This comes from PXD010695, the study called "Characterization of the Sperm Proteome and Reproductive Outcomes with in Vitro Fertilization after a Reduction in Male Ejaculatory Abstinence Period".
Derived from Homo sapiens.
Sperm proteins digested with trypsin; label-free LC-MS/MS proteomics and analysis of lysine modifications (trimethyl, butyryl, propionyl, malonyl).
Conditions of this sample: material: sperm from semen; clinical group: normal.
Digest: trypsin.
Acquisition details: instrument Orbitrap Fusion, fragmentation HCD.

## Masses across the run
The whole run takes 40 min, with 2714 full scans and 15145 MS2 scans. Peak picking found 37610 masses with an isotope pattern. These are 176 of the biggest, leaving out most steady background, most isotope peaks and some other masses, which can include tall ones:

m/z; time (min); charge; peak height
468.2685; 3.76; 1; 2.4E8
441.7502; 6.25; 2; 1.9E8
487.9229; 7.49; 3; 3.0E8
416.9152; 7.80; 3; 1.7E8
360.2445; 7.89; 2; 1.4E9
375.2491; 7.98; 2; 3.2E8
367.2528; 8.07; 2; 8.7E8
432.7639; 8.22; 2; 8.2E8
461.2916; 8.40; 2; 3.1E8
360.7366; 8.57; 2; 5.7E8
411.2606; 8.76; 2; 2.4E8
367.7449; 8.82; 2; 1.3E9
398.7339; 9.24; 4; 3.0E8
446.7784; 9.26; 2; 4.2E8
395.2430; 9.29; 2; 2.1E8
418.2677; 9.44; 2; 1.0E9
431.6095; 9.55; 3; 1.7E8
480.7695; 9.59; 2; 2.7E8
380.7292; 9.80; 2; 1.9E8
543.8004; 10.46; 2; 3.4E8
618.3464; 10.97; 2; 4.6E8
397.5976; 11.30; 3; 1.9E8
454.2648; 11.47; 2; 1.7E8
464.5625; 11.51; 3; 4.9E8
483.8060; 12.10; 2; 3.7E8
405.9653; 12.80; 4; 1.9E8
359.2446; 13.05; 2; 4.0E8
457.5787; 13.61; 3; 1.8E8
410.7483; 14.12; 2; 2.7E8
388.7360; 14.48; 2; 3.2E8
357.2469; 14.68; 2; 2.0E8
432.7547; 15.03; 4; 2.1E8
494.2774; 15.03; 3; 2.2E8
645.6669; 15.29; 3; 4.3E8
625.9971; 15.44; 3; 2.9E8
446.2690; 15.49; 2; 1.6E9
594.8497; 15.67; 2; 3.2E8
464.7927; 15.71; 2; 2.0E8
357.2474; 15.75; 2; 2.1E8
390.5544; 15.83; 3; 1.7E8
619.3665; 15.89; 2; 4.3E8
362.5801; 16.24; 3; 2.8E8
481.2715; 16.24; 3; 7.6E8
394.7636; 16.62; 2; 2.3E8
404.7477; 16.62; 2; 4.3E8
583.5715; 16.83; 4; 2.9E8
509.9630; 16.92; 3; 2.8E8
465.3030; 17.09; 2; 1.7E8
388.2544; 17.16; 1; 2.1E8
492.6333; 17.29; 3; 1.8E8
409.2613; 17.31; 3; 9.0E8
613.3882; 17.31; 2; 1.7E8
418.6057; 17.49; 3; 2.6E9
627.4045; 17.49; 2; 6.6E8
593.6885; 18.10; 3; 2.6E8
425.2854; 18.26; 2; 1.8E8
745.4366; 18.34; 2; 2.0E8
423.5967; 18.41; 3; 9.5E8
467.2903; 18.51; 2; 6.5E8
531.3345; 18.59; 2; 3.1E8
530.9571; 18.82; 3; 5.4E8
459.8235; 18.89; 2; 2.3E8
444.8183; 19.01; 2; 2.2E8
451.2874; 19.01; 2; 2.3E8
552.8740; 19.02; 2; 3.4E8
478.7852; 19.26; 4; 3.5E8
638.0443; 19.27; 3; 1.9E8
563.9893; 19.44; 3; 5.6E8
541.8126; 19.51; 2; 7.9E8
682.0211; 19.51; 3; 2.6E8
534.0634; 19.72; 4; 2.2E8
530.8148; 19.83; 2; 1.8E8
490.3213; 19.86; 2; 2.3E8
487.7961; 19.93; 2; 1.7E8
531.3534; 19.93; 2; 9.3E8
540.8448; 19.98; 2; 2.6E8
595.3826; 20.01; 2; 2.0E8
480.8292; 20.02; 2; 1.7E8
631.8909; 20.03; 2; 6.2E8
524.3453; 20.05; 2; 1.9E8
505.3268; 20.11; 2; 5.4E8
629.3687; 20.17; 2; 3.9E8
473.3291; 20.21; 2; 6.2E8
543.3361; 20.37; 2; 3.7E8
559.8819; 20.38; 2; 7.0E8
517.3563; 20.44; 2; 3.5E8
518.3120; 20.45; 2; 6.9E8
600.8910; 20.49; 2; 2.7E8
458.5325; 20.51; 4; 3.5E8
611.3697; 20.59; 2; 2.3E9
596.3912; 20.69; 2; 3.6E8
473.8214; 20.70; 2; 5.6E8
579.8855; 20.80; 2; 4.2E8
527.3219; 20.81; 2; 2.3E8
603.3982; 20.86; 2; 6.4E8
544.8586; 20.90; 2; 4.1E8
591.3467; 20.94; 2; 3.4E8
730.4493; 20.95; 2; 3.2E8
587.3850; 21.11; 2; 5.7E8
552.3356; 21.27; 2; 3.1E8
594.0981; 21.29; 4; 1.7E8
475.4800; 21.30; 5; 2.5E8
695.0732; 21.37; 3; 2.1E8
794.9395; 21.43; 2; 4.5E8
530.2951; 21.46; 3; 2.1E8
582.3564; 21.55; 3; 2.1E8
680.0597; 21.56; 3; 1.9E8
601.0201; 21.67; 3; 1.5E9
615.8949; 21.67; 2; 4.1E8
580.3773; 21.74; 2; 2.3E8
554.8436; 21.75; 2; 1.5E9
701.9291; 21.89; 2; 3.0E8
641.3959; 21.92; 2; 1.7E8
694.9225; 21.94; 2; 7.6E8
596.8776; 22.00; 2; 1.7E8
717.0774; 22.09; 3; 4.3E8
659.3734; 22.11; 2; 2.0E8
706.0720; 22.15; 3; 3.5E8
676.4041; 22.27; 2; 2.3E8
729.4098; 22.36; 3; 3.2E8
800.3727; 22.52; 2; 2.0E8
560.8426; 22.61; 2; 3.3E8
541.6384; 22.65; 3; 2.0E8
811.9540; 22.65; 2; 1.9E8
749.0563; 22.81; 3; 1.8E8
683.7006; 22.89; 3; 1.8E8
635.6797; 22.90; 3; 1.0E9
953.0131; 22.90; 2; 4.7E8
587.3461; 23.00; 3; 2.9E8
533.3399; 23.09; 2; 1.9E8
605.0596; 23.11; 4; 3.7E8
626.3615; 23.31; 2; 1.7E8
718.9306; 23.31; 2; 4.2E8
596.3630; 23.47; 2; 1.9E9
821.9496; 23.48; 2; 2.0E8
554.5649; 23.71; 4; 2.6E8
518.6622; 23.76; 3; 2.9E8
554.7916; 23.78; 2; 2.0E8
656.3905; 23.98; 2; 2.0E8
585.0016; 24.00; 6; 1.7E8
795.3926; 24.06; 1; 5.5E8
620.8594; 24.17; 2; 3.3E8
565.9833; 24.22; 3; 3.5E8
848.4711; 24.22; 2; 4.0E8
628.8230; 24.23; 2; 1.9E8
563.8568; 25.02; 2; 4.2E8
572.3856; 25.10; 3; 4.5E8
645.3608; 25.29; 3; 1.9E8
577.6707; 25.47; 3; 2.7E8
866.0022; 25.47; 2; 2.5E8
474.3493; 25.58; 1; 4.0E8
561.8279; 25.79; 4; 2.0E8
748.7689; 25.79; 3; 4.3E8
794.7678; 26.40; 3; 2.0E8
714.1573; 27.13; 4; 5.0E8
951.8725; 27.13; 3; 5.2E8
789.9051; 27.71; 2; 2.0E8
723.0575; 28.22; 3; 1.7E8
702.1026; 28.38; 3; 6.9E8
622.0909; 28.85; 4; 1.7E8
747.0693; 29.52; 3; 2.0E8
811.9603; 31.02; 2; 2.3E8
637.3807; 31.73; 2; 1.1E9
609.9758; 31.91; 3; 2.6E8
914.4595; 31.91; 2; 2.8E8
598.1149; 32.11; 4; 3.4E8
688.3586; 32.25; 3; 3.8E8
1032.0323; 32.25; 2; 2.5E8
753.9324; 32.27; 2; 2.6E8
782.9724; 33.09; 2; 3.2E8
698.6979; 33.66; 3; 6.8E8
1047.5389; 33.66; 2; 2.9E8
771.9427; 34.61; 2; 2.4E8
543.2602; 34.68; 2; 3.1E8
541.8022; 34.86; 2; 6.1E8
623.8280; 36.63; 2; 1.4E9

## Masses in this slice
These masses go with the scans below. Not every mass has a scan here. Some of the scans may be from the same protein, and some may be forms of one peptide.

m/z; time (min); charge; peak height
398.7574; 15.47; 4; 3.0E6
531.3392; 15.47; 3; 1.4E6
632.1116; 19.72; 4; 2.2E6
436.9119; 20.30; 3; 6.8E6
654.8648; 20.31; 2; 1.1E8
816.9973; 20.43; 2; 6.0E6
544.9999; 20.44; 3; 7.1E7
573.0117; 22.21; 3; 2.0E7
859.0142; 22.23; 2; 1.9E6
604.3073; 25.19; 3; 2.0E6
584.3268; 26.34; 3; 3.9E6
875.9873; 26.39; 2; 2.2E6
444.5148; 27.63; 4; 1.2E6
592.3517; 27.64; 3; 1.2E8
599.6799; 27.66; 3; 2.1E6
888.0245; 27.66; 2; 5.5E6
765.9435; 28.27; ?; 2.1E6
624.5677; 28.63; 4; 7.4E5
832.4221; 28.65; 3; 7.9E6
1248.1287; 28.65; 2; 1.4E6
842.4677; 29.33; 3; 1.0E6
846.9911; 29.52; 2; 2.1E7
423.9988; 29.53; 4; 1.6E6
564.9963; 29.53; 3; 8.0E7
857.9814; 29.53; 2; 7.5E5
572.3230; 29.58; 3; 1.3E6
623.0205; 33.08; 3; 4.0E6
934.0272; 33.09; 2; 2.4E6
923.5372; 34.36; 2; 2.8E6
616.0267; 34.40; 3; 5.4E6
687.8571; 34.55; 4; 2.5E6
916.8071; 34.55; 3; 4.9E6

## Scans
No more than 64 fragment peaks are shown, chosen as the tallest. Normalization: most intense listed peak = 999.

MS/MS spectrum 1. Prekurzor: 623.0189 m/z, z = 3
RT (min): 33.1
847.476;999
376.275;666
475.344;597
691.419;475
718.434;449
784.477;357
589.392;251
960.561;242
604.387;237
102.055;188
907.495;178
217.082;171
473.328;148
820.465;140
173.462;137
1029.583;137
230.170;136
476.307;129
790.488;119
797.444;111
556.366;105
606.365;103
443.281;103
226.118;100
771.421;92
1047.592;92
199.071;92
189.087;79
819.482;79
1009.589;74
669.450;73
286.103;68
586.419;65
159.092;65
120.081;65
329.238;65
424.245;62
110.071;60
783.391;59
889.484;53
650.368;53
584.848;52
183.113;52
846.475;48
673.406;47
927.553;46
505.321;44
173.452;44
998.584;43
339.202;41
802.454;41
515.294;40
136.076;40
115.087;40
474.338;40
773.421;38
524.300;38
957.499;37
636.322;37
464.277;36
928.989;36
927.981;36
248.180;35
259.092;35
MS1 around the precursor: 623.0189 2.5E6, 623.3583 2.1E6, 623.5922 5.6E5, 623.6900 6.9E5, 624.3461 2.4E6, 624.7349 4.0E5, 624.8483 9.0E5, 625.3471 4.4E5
First choice: (+229.16)-VFLEELSESEVK(+229.16) [confident]
Source protein: Cation channel sperm-associated targeting subunit tau (C2CD6, Q53TS8)
Ions assigned:
847.476	b5
376.275	y1
475.344	y2
691.419	y4
718.434	b4
589.392	b3
960.561	b6
604.387	y3
102.055	Imm-E
907.495	y6
217.082	int(SE)
820.465	y5
1029.583	b7-H2O
230.170	whole tag
476.307	b2
1047.592	b7
199.071	int(SE-H2O)
189.087	int(SE-CO)
819.482	a5
120.081	Imm-F
329.238	b1
889.484	y6-H2O
673.406	y4-H2O
802.454	y5-H2O
259.092	int(EE)

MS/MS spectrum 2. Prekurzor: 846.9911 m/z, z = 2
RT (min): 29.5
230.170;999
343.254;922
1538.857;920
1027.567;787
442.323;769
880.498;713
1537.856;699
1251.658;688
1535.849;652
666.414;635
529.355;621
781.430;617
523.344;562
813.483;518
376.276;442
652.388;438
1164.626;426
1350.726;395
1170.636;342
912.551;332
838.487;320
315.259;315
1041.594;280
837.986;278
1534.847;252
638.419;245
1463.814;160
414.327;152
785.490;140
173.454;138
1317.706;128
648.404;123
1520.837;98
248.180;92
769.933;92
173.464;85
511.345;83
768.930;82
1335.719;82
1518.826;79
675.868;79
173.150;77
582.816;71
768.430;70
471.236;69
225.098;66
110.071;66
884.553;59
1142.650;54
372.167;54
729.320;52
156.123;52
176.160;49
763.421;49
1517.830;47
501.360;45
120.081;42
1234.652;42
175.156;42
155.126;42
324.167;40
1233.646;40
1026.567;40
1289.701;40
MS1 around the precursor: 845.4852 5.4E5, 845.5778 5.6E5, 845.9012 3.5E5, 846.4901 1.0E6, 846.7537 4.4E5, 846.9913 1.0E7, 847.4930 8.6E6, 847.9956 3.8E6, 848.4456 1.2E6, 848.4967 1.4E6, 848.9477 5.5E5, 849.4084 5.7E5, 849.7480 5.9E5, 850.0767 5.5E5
First choice: (+229.16)-LVSHFVEEFK(+229.16) [confident]
Source protein: Heat shock 70 kDa protein 1-like (HSPA1L, P34931)
Ions assigned:
230.170	whole tag
343.254	b1
1027.567	y6
442.323	b2
880.498	y5
1251.658	y8
666.414	b4
529.355	b3
781.430	y4
523.344	y2
813.483	b5
376.276	y1
652.388	y3
1164.626	y7
1350.726	y9
1170.636	b8
912.551	b6
838.487	p-H2O++ 13C
315.259	a1
1041.594	b7
837.986	p-H2O++
638.419	a4
414.327	a2
785.490	a5
1317.706	b9
648.404	b4-H2O
511.345	b3-H2O
675.868	y9++
582.816	y7++
471.236	int(VSHF)
225.098	int(SH)
110.071	Imm-H
884.553	a6
372.167	int(SHF)
763.421	y4-H2O
501.360	a3
120.081	Imm-F
1234.652	y8-H2O 13C
324.167	int(VSH)
1233.646	y8-H2O
1289.701	a9

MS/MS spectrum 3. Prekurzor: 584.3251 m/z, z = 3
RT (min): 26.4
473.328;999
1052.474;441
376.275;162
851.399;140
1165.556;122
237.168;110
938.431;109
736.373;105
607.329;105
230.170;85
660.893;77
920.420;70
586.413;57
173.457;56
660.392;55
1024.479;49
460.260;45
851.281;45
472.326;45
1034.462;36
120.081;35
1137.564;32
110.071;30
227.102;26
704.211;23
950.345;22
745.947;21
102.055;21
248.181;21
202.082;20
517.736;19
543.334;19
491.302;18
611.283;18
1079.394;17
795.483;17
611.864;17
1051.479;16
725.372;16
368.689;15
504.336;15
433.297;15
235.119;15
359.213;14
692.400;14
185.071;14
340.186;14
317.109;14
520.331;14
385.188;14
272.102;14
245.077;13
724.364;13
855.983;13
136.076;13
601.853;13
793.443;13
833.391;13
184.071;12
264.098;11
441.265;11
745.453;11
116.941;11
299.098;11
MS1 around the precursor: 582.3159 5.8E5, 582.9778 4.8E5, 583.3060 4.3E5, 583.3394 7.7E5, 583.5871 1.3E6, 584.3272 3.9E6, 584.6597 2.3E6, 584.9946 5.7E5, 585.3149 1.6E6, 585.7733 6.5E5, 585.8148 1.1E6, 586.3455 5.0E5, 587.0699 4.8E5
First choice: (+229.16)-ETFEDSNLIPK(+229.16) [confident]
Source protein: Asparagine synthetase [glutamine-hydrolyzing] (ASNS, P08243)
Ions assigned:
473.328	y2
1052.474	b7
376.275	y1
851.399	b5
1165.556	b8
237.168	y2++
938.431	b6
736.373	b4
607.329	b3
230.170	whole tag
920.420	b6-H2O
586.413	y3
1024.479	a7
460.260	b2
1034.462	b7-H2O
120.081	Imm-F
1137.564	a8
102.055	Imm-E
202.082	int(SN)
359.213	b1
317.109	int(DSN)
245.077	int(ED)
833.391	b5-H2O
184.071	int(SN-H2O)
299.098	int(DSN-H2O)

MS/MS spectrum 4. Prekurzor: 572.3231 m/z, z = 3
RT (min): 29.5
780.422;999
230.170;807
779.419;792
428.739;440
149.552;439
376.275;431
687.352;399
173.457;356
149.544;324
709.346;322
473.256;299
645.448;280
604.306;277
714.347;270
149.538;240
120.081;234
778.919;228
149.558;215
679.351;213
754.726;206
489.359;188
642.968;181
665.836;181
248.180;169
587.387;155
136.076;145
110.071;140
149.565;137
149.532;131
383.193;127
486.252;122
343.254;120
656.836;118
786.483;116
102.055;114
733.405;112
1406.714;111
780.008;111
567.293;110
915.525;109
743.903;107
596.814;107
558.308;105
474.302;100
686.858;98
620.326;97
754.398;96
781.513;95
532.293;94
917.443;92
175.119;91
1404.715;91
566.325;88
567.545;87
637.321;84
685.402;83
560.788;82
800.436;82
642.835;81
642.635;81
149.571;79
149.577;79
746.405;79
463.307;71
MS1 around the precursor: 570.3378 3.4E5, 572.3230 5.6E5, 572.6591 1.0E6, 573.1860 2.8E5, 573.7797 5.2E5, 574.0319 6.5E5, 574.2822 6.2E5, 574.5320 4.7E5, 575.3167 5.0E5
First choice: (+229.16)-EAQELEAQLSLVR [fairly confident]
Ions assigned:
230.170	whole tag
687.352	b4
587.387	y5
786.483	y7
102.055	Imm-E
915.525	y8
558.308	b3
474.302	y4
175.119	y1
800.436	b5

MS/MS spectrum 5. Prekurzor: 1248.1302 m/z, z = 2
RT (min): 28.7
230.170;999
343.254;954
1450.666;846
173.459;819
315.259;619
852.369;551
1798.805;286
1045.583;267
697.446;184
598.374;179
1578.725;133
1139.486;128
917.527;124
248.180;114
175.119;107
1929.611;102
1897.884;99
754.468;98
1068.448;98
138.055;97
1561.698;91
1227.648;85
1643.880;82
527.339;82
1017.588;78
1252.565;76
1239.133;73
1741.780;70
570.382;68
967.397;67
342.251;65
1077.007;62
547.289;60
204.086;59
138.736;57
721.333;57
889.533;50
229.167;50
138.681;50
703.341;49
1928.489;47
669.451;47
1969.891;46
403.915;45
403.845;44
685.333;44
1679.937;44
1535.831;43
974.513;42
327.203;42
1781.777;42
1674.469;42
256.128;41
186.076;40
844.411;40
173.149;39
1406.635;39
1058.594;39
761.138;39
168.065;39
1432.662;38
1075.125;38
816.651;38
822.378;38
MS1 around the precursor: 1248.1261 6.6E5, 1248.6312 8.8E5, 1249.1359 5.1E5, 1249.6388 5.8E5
First choice: (+229.16)-IPSAVGYQPTLATDMGTMQER [confident]
Source protein: ATP synthase F(1) complex subunit beta, mitochondrial (ATP5F1B, P06576)
Ions assigned:
230.170	whole tag
343.254	b1
1450.666	y13
315.259	a1
852.369	y7
1798.805	y16
1045.583	b8
697.446	b5
598.374	b4
1578.725	y14
1139.486	y10
917.527	b7
175.119	y1
1897.884	y17
754.468	b6
1068.448	y9
1561.698	y14-NH3
1643.880	b14
527.339	b3
1017.588	a8
1252.565	y11
1239.133	p-H2O++
1741.780	y15
570.382	a4
967.397	y8
1077.007	y20++
721.333	y6
889.533	a7
669.451	a5
1781.777	y16-NH3
256.128	int(PSA)
1432.662	y13-H2O

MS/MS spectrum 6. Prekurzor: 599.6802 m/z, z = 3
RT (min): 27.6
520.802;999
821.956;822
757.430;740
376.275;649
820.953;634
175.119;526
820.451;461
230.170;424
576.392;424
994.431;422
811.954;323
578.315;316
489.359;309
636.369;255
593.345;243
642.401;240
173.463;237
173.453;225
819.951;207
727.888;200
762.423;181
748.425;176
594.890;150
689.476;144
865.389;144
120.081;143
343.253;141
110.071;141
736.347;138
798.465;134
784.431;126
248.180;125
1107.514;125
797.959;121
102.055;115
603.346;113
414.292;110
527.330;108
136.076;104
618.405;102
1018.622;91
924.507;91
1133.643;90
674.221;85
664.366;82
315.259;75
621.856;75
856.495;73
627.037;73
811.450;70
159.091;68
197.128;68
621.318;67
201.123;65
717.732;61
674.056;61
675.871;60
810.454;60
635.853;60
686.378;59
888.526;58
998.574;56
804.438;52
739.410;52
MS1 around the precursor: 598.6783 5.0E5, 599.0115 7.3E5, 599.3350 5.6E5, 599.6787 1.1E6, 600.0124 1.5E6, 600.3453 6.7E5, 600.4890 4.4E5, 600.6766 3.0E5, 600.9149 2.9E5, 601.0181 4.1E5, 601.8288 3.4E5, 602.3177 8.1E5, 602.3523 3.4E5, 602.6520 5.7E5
First choice: none found

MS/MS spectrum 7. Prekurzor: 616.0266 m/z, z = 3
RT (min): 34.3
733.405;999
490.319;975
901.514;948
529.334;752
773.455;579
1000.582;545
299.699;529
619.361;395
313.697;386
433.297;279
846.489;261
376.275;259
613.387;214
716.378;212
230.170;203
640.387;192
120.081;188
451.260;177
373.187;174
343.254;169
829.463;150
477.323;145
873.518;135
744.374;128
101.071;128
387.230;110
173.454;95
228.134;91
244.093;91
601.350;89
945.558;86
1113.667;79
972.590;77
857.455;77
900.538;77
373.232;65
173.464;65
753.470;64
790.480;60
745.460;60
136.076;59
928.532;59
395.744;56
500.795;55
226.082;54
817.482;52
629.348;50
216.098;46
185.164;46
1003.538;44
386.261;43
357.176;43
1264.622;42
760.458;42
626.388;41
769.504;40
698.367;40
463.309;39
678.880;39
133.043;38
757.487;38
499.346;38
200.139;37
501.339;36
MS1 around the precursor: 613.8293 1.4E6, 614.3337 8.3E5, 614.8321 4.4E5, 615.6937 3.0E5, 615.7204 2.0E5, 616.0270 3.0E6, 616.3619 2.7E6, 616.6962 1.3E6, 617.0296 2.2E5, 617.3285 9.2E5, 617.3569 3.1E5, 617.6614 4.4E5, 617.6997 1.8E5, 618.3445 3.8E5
First choice: (+229.16)-LWPFQVINEGGK(+229.16) [confident]
Source protein: Heat shock 70 kDa protein 1-like (HSPA1L, P34931)
Ions assigned:
733.405	y5
490.319	y3
901.514	b5
529.334	b2
773.455	b4
1000.582	b6
619.361	y4
433.297	y2
846.489	y6
376.275	y1
716.378	y5-NH3
230.170	whole tag
120.081	Imm-F
373.187	int(PFQ)
343.254	b1
829.463	y6-NH3
873.518	a5
101.071	Imm-Q
228.134	int(QV)
244.093	int(NE)
601.350	y4-H2O
945.558	y7
1113.667	b7
972.590	a6
745.460	a4
928.532	y7-NH3
226.082	int(NE-H2O)
216.098	int(NE-CO)
357.176	int(INE)
626.388	b3
200.139	int(QV-CO)
501.339	a2

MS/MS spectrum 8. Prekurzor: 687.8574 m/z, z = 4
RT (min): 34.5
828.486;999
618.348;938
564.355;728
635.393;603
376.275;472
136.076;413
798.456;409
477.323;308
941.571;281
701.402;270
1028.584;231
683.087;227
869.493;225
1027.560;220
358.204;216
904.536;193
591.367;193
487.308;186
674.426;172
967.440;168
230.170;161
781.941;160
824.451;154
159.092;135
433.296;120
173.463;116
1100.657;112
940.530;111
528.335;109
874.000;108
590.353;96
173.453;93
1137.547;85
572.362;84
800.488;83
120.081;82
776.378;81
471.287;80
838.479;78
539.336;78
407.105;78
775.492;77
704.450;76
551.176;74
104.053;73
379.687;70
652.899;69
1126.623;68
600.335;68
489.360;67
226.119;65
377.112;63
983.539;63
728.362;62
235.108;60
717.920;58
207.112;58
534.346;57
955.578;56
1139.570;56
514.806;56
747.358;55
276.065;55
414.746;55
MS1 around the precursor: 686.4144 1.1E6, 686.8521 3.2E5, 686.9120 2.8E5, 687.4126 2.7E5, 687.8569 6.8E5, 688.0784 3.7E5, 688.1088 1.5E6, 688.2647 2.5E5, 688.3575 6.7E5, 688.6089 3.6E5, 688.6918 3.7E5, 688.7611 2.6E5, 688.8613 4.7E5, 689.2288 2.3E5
First choice: (+229.16)-VASMPLISSTC(+57.02)DMVSAAYASTK(+229.16) [confident]
Source protein: Perilipin-3 (PLIN3, O60664)
Ions assigned:
828.486	b6
618.348	b4
564.355	y3
635.393	y4
376.275	y1
136.076	Imm-Y
798.456	y5
477.323	y2
941.571	b7
869.493	y6
1027.560	y8
487.308	b3
230.170	whole tag
940.530	y7
590.353	a4
800.488	a6
407.105	int(C(+57.02)DM)
104.053	Imm-M
1126.623	y9
600.335	b4-H2O
377.112	int(TC(+57.02)D)
235.108	int(AY)
207.112	int(AY-CO)
276.065	int(C(+57.02)D)

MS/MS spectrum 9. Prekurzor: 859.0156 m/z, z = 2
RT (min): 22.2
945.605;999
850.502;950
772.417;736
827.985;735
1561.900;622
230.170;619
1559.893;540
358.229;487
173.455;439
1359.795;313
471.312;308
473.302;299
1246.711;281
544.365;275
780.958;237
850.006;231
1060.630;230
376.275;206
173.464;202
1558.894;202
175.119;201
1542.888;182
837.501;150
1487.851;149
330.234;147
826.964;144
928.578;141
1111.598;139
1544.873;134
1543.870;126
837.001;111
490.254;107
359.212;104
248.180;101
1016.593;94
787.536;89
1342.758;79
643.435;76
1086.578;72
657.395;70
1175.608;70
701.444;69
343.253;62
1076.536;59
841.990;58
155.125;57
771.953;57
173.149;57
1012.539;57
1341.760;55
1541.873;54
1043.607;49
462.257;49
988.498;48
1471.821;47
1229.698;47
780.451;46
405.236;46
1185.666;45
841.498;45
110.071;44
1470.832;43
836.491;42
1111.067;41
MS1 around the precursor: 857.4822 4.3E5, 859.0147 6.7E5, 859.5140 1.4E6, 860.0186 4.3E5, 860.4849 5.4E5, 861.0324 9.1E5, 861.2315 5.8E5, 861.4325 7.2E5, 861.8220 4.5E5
First choice: (+229.16)-QLWDGTGVVK(+229.16)R [confident]
Source protein: L-amino-acid oxidase (IL4I1, Q96RQ9)
Ions assigned:
945.605	y7
850.502	p-NH3++
772.417	b4
230.170	whole tag
358.229	b1
1359.795	y10
471.312	b2
473.302	y7++
1246.711	y9
850.006	p-H2O++
1060.630	y8
175.119	y1
330.234	a1
928.578	y7-NH3
787.536	y5
1342.758	y10-NH3
1086.578	b8
657.395	b3
771.953	b10++
1043.607	y8-NH3

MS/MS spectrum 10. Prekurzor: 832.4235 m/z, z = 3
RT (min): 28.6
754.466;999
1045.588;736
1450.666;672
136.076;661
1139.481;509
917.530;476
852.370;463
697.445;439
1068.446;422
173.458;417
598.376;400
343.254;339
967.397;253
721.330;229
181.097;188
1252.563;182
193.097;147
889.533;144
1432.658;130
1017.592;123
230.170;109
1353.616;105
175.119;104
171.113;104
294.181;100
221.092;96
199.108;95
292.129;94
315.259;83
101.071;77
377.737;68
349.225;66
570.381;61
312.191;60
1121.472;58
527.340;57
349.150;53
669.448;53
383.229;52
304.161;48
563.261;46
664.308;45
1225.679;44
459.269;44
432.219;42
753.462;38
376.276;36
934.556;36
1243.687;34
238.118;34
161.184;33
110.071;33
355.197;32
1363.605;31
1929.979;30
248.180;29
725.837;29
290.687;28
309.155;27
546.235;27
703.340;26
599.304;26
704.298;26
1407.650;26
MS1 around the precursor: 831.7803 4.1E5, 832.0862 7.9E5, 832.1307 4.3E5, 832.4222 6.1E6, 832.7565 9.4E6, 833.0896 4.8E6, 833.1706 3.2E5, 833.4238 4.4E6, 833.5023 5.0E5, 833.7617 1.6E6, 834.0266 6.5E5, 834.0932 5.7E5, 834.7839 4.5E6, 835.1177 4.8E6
Same neutral mass as scan 5, in a different charge state and at about the same time. The peaks in common include that scan's y1, y6, y7, y8, y9, y10, y11 and y13.
First choice: (+229.16)-IPSAVGYQPTLATDMGTMQER [confident]
Source protein: ATP synthase F(1) complex subunit beta, mitochondrial (ATP5F1B, P06576)
Ions assigned:
754.466	b6
1045.588	b8
1450.666	y13
136.076	Imm-Y
1139.481	y10
917.530	b7
852.370	y7
697.445	b5
1068.446	y9
598.376	b4
343.254	b1
967.397	y8
721.330	y6
181.097	int(PT-H2O)
1252.563	y11
193.097	int(GY-CO)
889.533	a7
1432.658	y13-H2O
1017.592	a8
230.170	whole tag
1353.616	y12
175.119	y1
171.113	int(AV)
294.181	int(PTL-H2O)
221.092	int(GY)
199.108	int(PT)
292.129	int(YQ)
315.259	a1
101.071	Imm-Q
570.381	a4
312.191	int(PTL)
1121.472	y10-H2O
527.340	b3
349.150	int(GYQ)
669.448	a5
383.229	int(PTLA)
304.161	y2
563.261	y4
664.308	y5
1225.679	b10-H2O
432.219	y3
1243.687	b10
355.197	int(PSAV)
725.837	y13++
546.235	y4-NH3
599.304	int(PTLATD)
704.298	y6-NH3

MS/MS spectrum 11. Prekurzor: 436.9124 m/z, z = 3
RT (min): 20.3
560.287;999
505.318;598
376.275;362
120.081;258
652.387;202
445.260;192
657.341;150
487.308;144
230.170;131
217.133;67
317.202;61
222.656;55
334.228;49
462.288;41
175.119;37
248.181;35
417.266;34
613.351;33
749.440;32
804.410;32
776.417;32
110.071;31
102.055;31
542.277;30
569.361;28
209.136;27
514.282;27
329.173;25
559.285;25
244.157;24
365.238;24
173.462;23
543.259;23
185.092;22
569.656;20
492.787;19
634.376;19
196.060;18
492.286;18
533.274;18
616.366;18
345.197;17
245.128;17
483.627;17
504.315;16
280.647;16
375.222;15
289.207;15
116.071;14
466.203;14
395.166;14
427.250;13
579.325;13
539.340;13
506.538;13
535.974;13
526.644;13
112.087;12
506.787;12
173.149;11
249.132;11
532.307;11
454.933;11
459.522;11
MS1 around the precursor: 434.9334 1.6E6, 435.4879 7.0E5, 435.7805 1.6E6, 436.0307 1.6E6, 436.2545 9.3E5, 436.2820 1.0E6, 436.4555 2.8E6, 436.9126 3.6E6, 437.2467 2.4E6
First choice: (+229.16)-SQDPFEK(+229.16) [confident]
Source protein: L-amino-acid oxidase (IL4I1, Q96RQ9)
Ions assigned:
560.287	b3
505.318	y2
376.275	y1
120.081	Imm-F
652.387	y3
445.260	b2
657.341	b4
487.308	y2-H2O
230.170	whole tag
217.133	int(PF-CO)
317.202	b1
417.266	a2
749.440	y4
804.410	b5
776.417	a5
102.055	Imm-E
542.277	b3-H2O
244.157	y2-H2O++
543.259	b3-NH3
634.376	y3-H2O
245.128	int(PF)
375.222	y4++
289.207	a1
427.250	b2-H2O

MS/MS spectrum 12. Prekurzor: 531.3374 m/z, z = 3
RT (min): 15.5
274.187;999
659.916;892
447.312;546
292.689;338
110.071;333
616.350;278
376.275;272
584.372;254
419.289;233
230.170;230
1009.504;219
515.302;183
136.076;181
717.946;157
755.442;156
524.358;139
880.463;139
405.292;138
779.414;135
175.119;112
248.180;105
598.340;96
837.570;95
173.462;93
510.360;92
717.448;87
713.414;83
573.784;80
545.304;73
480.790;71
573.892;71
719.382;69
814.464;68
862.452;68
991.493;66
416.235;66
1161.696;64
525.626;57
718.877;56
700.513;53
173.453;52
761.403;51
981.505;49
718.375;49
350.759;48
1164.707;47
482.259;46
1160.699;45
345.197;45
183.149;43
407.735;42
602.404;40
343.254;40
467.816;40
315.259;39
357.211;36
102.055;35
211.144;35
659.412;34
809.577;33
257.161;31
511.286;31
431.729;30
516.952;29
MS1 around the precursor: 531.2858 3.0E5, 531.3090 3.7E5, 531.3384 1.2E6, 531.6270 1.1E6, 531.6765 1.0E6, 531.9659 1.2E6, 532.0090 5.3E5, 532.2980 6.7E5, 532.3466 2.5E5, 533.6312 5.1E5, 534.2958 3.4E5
First choice: (+229.16)-IK(+229.16)HPIVGDVR [fairly confident]
Source protein: 5-phosphohydroxy-L-lysine phospho-lyase (PHYKPL, Q8IUZ5)
Ions assigned:
274.187	y2
659.916	b8++
110.071	Imm-H
419.289	b3++
230.170	whole tag
755.442	y7
524.358	b5++
175.119	y1
837.570	b3
545.304	y5
573.892	b6++
700.513	b2
350.759	b2++
482.259	int(PIVGD)
183.149	int(PI-CO)
602.404	b7++
343.254	b1
467.816	b4++
315.259	a1
211.144	int(PI)
809.577	a3
257.161	y2-NH3
Another precursor seems to contribute: (+229.16)-DAVTYTEHAK(+229.16)/3 at m/z 531.63, with y1 376.275, b2 416.235, y2 447.312, b3 515.302, y3 584.372, b4 616.350, y4 713.414, b5 779.414, y5 814.464, b6 880.463, b7 1009.504

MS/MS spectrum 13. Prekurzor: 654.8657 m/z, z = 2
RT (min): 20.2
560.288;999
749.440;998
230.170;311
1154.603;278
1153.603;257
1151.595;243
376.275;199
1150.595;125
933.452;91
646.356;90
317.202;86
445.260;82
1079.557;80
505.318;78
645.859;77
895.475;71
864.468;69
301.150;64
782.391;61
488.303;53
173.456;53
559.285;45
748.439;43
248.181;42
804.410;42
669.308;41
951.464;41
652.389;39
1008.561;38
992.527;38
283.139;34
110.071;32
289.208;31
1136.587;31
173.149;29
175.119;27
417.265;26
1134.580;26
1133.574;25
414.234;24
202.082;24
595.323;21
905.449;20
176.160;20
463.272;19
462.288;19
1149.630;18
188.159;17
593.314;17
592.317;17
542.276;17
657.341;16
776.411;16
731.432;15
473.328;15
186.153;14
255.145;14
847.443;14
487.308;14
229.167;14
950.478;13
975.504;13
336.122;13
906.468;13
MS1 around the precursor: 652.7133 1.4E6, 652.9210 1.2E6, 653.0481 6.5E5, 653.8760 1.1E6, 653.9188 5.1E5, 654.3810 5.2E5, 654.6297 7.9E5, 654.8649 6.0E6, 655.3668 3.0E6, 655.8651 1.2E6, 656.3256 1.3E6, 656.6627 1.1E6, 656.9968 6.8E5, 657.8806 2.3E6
The same neutral mass as scan 11, at another charge and at about the same time. Shared peaks include scan 11's b2, b3, b4, b5, y1, y2, y3 and y4.
First choice: (+229.16)-SQDPFEK(+229.16) [confident]
Source protein: L-amino-acid oxidase (IL4I1, Q96RQ9)
Ions assigned:
560.288	b3
749.440	y4
230.170	whole tag
376.275	y1
933.452	b6
646.356	p-NH3++
317.202	b1
445.260	b2
505.318	y2
645.859	p-H2O++
864.468	y5
804.410	b5
652.389	y3
992.527	y6
289.208	a1
417.265	a2
542.276	b3-H2O
657.341	b4
776.411	a5
731.432	y4-H2O
847.443	y5-NH3
487.308	y2-H2O
975.504	y6-NH3

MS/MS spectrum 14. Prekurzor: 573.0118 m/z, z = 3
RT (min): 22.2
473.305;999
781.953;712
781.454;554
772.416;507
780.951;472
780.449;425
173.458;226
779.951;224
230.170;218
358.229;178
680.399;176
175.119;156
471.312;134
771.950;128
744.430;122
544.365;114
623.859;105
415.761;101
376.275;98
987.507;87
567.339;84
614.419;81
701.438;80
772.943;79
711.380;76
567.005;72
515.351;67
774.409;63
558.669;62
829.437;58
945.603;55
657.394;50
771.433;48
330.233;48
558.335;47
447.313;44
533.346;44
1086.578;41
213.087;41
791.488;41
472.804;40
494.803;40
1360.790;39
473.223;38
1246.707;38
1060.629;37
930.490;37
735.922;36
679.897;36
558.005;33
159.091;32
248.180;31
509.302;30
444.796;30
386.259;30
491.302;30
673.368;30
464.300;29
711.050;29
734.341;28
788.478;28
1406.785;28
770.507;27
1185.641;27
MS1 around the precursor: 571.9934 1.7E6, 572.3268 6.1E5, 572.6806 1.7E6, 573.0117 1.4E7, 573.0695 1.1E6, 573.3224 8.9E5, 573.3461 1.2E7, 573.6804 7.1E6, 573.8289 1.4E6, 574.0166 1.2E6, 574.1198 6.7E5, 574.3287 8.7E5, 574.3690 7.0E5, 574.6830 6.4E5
The same neutral mass as scan 9, in a different charge state and at about the same time. The peaks in common include that scan's b4, b8, b10++, y1, y7, y7++, y8 and y9.
First choice: (+229.16)-QLWDGTGVVK(+229.16)R [confident]
Source protein: L-amino-acid oxidase (IL4I1, Q96RQ9)
Ions assigned:
473.305	y7++
772.416	b4
230.170	whole tag
358.229	b1
680.399	y10++
175.119	y1
471.312	b2
771.950	b10++
623.859	y9++
987.507	b7
567.339	p-NH3+++
614.419	y3-NH3
567.005	p-H2O+++
515.351	y2-NH3
829.437	b5
945.603	y7
657.394	b3
330.233	a1
1086.578	b8
1246.707	y9
1060.629	y8
930.490	b6
159.091	Imm-W
444.796	y6++
464.300	y7-H2O++
770.507	y5-NH3
1185.641	b9

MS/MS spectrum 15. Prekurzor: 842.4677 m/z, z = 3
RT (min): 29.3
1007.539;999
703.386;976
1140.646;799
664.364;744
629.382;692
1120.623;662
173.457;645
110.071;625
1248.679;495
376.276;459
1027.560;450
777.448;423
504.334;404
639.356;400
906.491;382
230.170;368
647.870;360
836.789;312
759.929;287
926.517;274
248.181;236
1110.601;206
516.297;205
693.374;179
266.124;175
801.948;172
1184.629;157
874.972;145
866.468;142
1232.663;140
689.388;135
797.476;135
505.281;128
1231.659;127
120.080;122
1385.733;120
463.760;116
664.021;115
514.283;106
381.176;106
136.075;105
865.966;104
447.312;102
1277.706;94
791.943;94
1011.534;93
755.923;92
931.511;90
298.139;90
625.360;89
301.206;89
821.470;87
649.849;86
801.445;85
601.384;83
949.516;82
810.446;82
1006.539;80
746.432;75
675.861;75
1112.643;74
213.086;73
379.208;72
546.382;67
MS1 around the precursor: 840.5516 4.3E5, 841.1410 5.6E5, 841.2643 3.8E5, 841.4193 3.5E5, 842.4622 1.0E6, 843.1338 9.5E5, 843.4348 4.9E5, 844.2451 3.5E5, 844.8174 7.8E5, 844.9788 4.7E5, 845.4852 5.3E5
First choice: (+229.16)-ASQLPAETLHQITELC(+57.02)GAK(+229.16) [confident]
Source protein: RalBP1-associated Eps domain-containing protein 2 (REPS2, Q8NFH8)
Ions assigned:
1007.539	y7
703.386	b11++
1140.646	b9
664.364	y4
629.382	b4
1120.623	y8
110.071	Imm-H
1248.679	y9
376.276	y1
1027.560	b8
777.448	y5
504.334	y3
639.356	b10++
906.491	y6
230.170	whole tag
836.789	p-NH3+++
759.929	b12++
926.517	b7
516.297	b3
693.374	y10++
266.124	int(HQ)
874.972	b14++
866.468	b14-H2O++ 13C
1232.663	y9-NH3 13C
797.476	b6
1231.659	y9-NH3
1385.733	y10
865.966	b14-H2O++
447.312	y2
1277.706	b10
1011.534	b16++
931.511	b15++
298.139	int(PAE)
301.206	b1
801.445	b13-H2O++
601.384	a4
810.446	b13++
1112.643	a9
379.208	int(LHQ)

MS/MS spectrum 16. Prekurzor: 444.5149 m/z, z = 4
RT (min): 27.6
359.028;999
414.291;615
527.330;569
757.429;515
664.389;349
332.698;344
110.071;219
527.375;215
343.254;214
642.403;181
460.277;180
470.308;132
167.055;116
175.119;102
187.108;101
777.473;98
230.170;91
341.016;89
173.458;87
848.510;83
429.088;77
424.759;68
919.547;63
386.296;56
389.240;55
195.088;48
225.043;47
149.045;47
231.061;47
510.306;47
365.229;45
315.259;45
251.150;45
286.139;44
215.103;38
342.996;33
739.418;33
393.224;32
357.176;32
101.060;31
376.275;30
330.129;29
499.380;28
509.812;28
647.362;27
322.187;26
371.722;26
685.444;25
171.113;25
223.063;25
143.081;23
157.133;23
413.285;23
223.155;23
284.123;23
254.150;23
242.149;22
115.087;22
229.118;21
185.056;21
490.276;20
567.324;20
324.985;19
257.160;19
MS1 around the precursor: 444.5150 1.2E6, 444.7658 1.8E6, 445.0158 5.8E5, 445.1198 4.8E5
First choice: (+229.16)-LALDDVAALHGPVVR [confident]
Source protein: L-amino-acid oxidase (IL4I1, Q96RQ9)
Ions assigned:
414.291	b2
527.330	y5
757.429	b5
664.389	y6
332.698	y6++
110.071	Imm-H
527.375	b3
343.254	b1
642.403	b4
460.277	y9++
470.308	y4
175.119	y1
187.108	int(DV-CO)
777.473	y7
230.170	whole tag
848.510	y8
424.759	y8++
919.547	y9
386.296	a2
389.240	y7++
195.088	int(HG)
231.061	int(DD)
510.306	y5-NH3
315.259	a1
251.150	int(LH)
286.139	int(DVA)
215.103	int(DV)
739.418	b5-H2O
393.224	int(AALH)
357.176	int(DVAA)
330.129	int(DDV)
499.380	a3
509.812	y10++
647.362	y6-NH3
322.187	int(ALH)
171.113	int(VA)
143.081	int(AA)
223.155	int(LH-CO)
254.150	int(GPV)
242.149	int(VAA)
115.087	int(AA-CO)
229.118	int(LD)
567.324	y11++
257.160	y2-NH3

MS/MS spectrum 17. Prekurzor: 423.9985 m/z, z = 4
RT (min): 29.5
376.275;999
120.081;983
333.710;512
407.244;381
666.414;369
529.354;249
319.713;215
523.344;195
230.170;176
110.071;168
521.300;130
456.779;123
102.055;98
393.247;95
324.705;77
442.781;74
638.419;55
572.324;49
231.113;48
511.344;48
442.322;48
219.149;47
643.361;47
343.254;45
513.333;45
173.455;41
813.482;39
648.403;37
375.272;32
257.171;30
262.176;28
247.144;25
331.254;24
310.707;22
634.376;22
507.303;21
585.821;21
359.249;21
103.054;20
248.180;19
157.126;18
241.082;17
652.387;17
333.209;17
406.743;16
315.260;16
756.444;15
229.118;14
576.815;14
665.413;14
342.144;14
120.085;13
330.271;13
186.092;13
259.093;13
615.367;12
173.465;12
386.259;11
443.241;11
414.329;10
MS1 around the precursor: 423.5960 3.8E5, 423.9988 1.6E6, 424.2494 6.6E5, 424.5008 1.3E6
The same neutral mass as scan 2, in a different charge state and at about the same time. Shared peaks include scan 2's b1, b2, b3, b4, b5, y1, y2 and y3.
First choice: (+229.16)-LVSHFVEEFK(+229.16) [confident]
Source protein: Heat shock 70 kDa protein 1-like (HSPA1L, P34931)
Ions assigned:
376.275	y1
120.081	Imm-F
333.710	b4++
407.244	b5++
666.414	b4
529.354	b3
523.344	y2
230.170	whole tag
110.071	Imm-H
521.300	b7++
456.779	b6++
102.055	Imm-E
324.705	b4-H2O++
638.419	a4
511.344	b3-H2O
442.322	b2
219.149	int(FV-CO)
343.254	b1
813.482	b5
648.403	b4-H2O
262.176	y2++
247.144	int(FV)
634.376	y3-H2O
585.821	b8++
359.249	y1-NH3
241.082	int(EE-H2O)
652.387	y3
315.260	a1
229.118	int(VE)
576.815	b8-H2O++
259.093	int(EE)
414.329	a2

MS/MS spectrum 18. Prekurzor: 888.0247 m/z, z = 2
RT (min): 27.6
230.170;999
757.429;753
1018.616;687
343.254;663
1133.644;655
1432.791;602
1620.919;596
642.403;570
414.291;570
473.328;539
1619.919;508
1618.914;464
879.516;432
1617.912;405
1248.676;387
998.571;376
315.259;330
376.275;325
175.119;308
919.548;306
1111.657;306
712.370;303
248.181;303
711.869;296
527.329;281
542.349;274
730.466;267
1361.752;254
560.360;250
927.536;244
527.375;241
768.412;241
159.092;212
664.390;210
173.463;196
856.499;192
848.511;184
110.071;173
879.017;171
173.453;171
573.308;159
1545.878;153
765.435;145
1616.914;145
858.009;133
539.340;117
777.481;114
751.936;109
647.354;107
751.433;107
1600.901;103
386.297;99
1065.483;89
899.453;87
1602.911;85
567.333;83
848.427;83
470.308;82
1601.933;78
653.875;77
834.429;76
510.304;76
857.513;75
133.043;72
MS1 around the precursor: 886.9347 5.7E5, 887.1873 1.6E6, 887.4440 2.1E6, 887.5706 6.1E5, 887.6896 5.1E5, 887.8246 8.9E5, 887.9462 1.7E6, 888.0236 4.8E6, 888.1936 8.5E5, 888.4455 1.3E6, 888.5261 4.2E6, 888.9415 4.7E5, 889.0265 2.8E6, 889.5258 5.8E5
Same neutral mass as scan 16, at another charge and at about the same time. Recurring here: scan 16's b5, y1, y4, y5, y6, y7, y8 and y9.
First choice: (+229.16)-LALDDVAALHGPVVR [confident]
Source protein: L-amino-acid oxidase (IL4I1, Q96RQ9)
Ions assigned:
230.170	whole tag
757.429	b5
1018.616	y10
343.254	b1
1133.644	y11
1432.791	y14
642.403	b4
414.291	b2
879.516	p-NH3++
1248.676	y12
998.571	b8
315.259	a1
175.119	y1
919.548	y9
1111.657	b9
527.329	y5
1361.752	y13
927.536	b7
527.375	b3
664.390	y6
856.499	b6
848.511	y8
110.071	Imm-H
879.017	p-H2O++
777.481	y7
751.936	b13++ 13C
751.433	b13++
386.297	a2
470.308	y4
510.304	y5-NH3

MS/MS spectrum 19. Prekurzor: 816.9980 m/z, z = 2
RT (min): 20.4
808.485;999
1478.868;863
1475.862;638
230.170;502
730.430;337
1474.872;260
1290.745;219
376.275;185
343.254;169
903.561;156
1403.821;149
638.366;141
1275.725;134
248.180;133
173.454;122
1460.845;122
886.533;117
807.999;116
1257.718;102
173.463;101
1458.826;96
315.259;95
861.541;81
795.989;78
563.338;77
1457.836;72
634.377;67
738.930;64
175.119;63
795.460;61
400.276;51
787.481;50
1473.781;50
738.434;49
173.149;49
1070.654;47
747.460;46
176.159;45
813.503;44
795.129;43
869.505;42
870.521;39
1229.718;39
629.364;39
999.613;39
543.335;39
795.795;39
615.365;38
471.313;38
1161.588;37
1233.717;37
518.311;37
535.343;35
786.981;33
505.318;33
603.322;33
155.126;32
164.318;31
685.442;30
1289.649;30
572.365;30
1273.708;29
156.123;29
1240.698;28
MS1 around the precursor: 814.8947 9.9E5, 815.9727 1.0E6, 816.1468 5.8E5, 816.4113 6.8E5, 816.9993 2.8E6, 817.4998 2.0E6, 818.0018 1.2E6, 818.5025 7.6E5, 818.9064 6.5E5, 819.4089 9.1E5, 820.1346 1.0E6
First choice: (+229.16)-LGYALRPQEK(+229.16) [confident]
Source protein: L-amino-acid oxidase (IL4I1, Q96RQ9)
Ions assigned:
808.485	p-NH3++
230.170	whole tag
730.430	y4
1290.745	y9
376.275	y1
343.254	b1
903.561	b6
886.533	y5
807.999	p-H2O++
1257.718	b9
315.259	a1
563.338	b3
634.377	b4
400.276	b2
1070.654	y7
747.460	b5
869.505	y5-NH3
1229.718	a9
629.364	b9++
999.613	y6
615.365	y3-H2O
1233.717	y8
535.343	a3
505.318	y2
1273.708	y9-NH3
1240.698	b9-NH3

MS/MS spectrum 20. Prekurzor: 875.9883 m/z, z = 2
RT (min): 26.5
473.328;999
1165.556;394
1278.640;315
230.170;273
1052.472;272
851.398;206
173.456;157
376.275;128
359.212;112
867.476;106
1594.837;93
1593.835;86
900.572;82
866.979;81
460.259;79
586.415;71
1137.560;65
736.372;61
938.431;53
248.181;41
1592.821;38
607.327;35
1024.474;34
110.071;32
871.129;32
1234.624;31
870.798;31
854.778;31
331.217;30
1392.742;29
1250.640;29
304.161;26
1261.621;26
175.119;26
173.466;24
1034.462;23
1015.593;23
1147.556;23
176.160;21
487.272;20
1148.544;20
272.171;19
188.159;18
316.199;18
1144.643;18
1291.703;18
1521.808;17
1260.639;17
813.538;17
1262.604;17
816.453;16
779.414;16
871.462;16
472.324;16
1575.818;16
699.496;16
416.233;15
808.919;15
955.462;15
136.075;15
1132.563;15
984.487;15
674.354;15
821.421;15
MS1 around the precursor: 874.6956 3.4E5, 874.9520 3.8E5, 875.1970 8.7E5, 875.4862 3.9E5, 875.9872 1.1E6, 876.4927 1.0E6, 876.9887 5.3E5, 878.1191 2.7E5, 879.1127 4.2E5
Same neutral mass as scan 3, in a different charge state and at about the same time. Shared peaks include that scan's b4, b5, b6, b7, b8, y1, y2 and y3.
First choice: (+229.16)-ETFEDSNLIPK(+229.16) [confident]
Source protein: Asparagine synthetase [glutamine-hydrolyzing] (ASNS, P08243)
Ions assigned:
473.328	y2
1165.556	b8
1278.640	b9
230.170	whole tag
1052.472	b7
851.398	b5
376.275	y1
359.212	b1
867.476	p-NH3++
900.572	y6
866.979	p-H2O++
460.259	b2
586.415	y3
1137.560	a8
736.372	b4
938.431	b6
607.327	b3
1024.474	a7
331.217	a1
1250.640	a9
1261.621	b9-NH3
1034.462	b7-H2O
1015.593	y7
1147.556	b8-H2O
1144.643	y8
1291.703	y9
1260.639	b9-H2O
813.538	y5
699.496	y4

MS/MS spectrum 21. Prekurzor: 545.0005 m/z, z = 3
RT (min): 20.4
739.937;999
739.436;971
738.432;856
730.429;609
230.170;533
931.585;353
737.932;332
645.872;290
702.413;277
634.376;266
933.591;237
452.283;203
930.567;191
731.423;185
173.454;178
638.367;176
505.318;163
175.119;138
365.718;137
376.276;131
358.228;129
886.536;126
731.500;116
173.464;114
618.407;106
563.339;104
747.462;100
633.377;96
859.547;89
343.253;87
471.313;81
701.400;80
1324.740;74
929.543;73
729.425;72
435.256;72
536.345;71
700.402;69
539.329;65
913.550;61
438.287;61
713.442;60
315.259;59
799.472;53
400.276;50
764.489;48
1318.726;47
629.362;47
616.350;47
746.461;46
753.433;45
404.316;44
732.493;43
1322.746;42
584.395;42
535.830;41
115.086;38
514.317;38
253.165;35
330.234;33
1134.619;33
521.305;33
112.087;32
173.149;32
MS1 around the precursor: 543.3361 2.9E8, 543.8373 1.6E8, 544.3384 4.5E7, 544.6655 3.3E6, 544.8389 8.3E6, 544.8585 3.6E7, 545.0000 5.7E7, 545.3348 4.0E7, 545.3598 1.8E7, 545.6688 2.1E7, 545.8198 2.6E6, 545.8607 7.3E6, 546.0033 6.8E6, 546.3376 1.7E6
Same neutral mass as scan 19, in a different charge state and at about the same time. Recurring here: that scan's b3, b4, b5, b9++, y1, y2, y4 and y5.
First choice: (+229.16)-LGYALRPQEK(+229.16) [confident]
Source protein: L-amino-acid oxidase (IL4I1, Q96RQ9)
Ions assigned:
730.429	y4
230.170	whole tag
645.872	y9++
634.376	b4
452.283	b6++
505.318	y2
365.718	y4++
376.276	y1
886.536	y5
563.339	b3
747.462	b5
633.377	y3
343.253	b1
435.256	y5-NH3++
539.329	p-NH3+++
315.259	a1
400.276	b2
629.362	b9++
616.350	y3-NH3
535.830	y7++
253.165	y2++
112.087	Imm-R-NH3

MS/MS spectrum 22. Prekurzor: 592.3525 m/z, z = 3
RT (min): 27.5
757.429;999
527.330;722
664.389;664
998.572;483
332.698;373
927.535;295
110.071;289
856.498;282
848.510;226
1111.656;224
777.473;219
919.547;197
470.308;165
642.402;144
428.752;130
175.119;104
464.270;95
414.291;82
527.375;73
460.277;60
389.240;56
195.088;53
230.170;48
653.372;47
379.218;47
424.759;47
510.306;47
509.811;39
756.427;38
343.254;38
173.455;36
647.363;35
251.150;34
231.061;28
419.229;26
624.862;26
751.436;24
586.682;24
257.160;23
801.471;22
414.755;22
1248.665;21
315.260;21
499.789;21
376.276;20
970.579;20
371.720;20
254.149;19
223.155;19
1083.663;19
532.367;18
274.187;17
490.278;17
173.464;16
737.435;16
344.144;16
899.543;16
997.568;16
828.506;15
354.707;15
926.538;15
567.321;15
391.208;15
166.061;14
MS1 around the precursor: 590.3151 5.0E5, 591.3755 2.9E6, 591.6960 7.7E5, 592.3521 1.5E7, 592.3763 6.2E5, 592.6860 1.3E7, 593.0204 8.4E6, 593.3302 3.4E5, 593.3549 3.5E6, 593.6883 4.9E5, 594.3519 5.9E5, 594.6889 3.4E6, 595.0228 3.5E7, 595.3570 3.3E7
Same neutral mass as scan 18, at another charge and at about the same time. The peaks in common include scan 18's y1, y4, y5, y6, y7, y8, y9 and y12.
First choice: (+229.16)-LALDDVAALHGPVVR [confident]
Source protein: L-amino-acid oxidase (IL4I1, Q96RQ9)
Ions assigned:
757.429	b5
527.330	y5
664.389	y6
998.572	b8
332.698	y6++
927.535	b7
110.071	Imm-H
856.498	b6
848.510	y8
1111.656	b9
777.473	y7
919.547	y9
470.308	y4
642.402	b4
175.119	y1
414.291	b2
527.375	b3
460.277	y9++
389.240	y7++
195.088	int(HG)
230.170	whole tag
653.372	b11++
424.759	y8++
510.306	y5-NH3
509.811	y10++
343.254	b1
647.363	y6-NH3
251.150	int(LH)
231.061	int(DD)
624.862	b10++
751.436	b13++
257.160	y2-NH3
1248.665	y12
315.260	a1
970.579	a8
254.149	int(GPV)
223.155	int(LH-CO)
1083.663	a9
274.187	y2
344.144	int(LDD)
899.543	a7
828.506	a6
567.321	y11++
391.208	int(HGPV)

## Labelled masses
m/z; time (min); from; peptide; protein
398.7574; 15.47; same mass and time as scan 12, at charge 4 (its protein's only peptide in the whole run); (+229.16)-IK(+229.16)HPIVGDVR; PHYKPL (rests on one peptide)
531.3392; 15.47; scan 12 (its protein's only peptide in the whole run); (+229.16)-IK(+229.16)HPIVGDVR; PHYKPL (rests on one peptide)
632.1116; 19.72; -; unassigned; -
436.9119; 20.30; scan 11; (+229.16)-SQDPFEK(+229.16); IL4I1
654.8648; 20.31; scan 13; (+229.16)-SQDPFEK(+229.16); IL4I1
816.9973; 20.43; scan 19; (+229.16)-LGYALRPQEK(+229.16); IL4I1
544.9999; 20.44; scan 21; (+229.16)-LGYALRPQEK(+229.16); IL4I1
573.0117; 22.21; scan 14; (+229.16)-QLWDGTGVVK(+229.16)R; IL4I1
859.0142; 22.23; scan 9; (+229.16)-QLWDGTGVVK(+229.16)R; IL4I1
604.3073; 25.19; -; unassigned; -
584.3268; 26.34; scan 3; (+229.16)-ETFEDSNLIPK(+229.16); ASNS
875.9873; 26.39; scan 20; (+229.16)-ETFEDSNLIPK(+229.16); ASNS
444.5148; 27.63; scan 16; (+229.16)-LALDDVAALHGPVVR; IL4I1
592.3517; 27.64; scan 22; (+229.16)-LALDDVAALHGPVVR; IL4I1
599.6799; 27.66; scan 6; unassigned; -
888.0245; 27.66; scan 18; (+229.16)-LALDDVAALHGPVVR; IL4I1
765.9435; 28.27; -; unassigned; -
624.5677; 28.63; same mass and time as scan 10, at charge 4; (+229.16)-IPSAVGYQPTLATDMGTMQER; ATP5F1B
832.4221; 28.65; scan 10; (+229.16)-IPSAVGYQPTLATDMGTMQER; ATP5F1B
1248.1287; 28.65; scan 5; (+229.16)-IPSAVGYQPTLATDMGTMQER; ATP5F1B
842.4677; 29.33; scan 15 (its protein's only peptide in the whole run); (+229.16)-ASQLPAETLHQITELC(+57.02)GAK(+229.16); REPS2 (rests on one peptide)
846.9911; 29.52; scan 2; (+229.16)-LVSHFVEEFK(+229.16); HSPA1L
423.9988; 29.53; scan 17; (+229.16)-LVSHFVEEFK(+229.16); HSPA1L
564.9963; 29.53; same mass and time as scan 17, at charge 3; (+229.16)-LVSHFVEEFK(+229.16); HSPA1L
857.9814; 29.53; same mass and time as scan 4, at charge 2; (+229.16)-EAQELEAQLSLVR; -
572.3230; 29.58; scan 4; (+229.16)-EAQELEAQLSLVR; -
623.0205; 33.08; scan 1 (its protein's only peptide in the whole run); (+229.16)-VFLEELSESEVK(+229.16); C2CD6 (rests on one peptide)
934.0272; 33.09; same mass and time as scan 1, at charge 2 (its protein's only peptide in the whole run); (+229.16)-VFLEELSESEVK(+229.16); C2CD6 (rests on one peptide)
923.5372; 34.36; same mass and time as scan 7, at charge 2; (+229.16)-LWPFQVINEGGK(+229.16); HSPA1L
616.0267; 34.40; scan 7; (+229.16)-LWPFQVINEGGK(+229.16); HSPA1L
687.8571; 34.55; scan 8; (+229.16)-VASMPLISSTC(+57.02)DMVSAAYASTK(+229.16); PLIN3
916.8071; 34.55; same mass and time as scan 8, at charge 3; (+229.16)-VASMPLISSTC(+57.02)DMVSAAYASTK(+229.16); PLIN3

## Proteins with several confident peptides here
- Scans 2, 7 and 17: 2 peptides of Heat shock 70 kDa protein 1-like (HSPA1L, P34931). These scans cover residues 91-102 and 239-248 of its 641 residues.
- Scans 9, 11, 13, 14, 16, 18, 19, 21 and 22: 4 peptides of L-amino-acid oxidase (IL4I1, Q96RQ9). These scans cover residues 29-35, 166-175 and 418-443 of its 567 residues.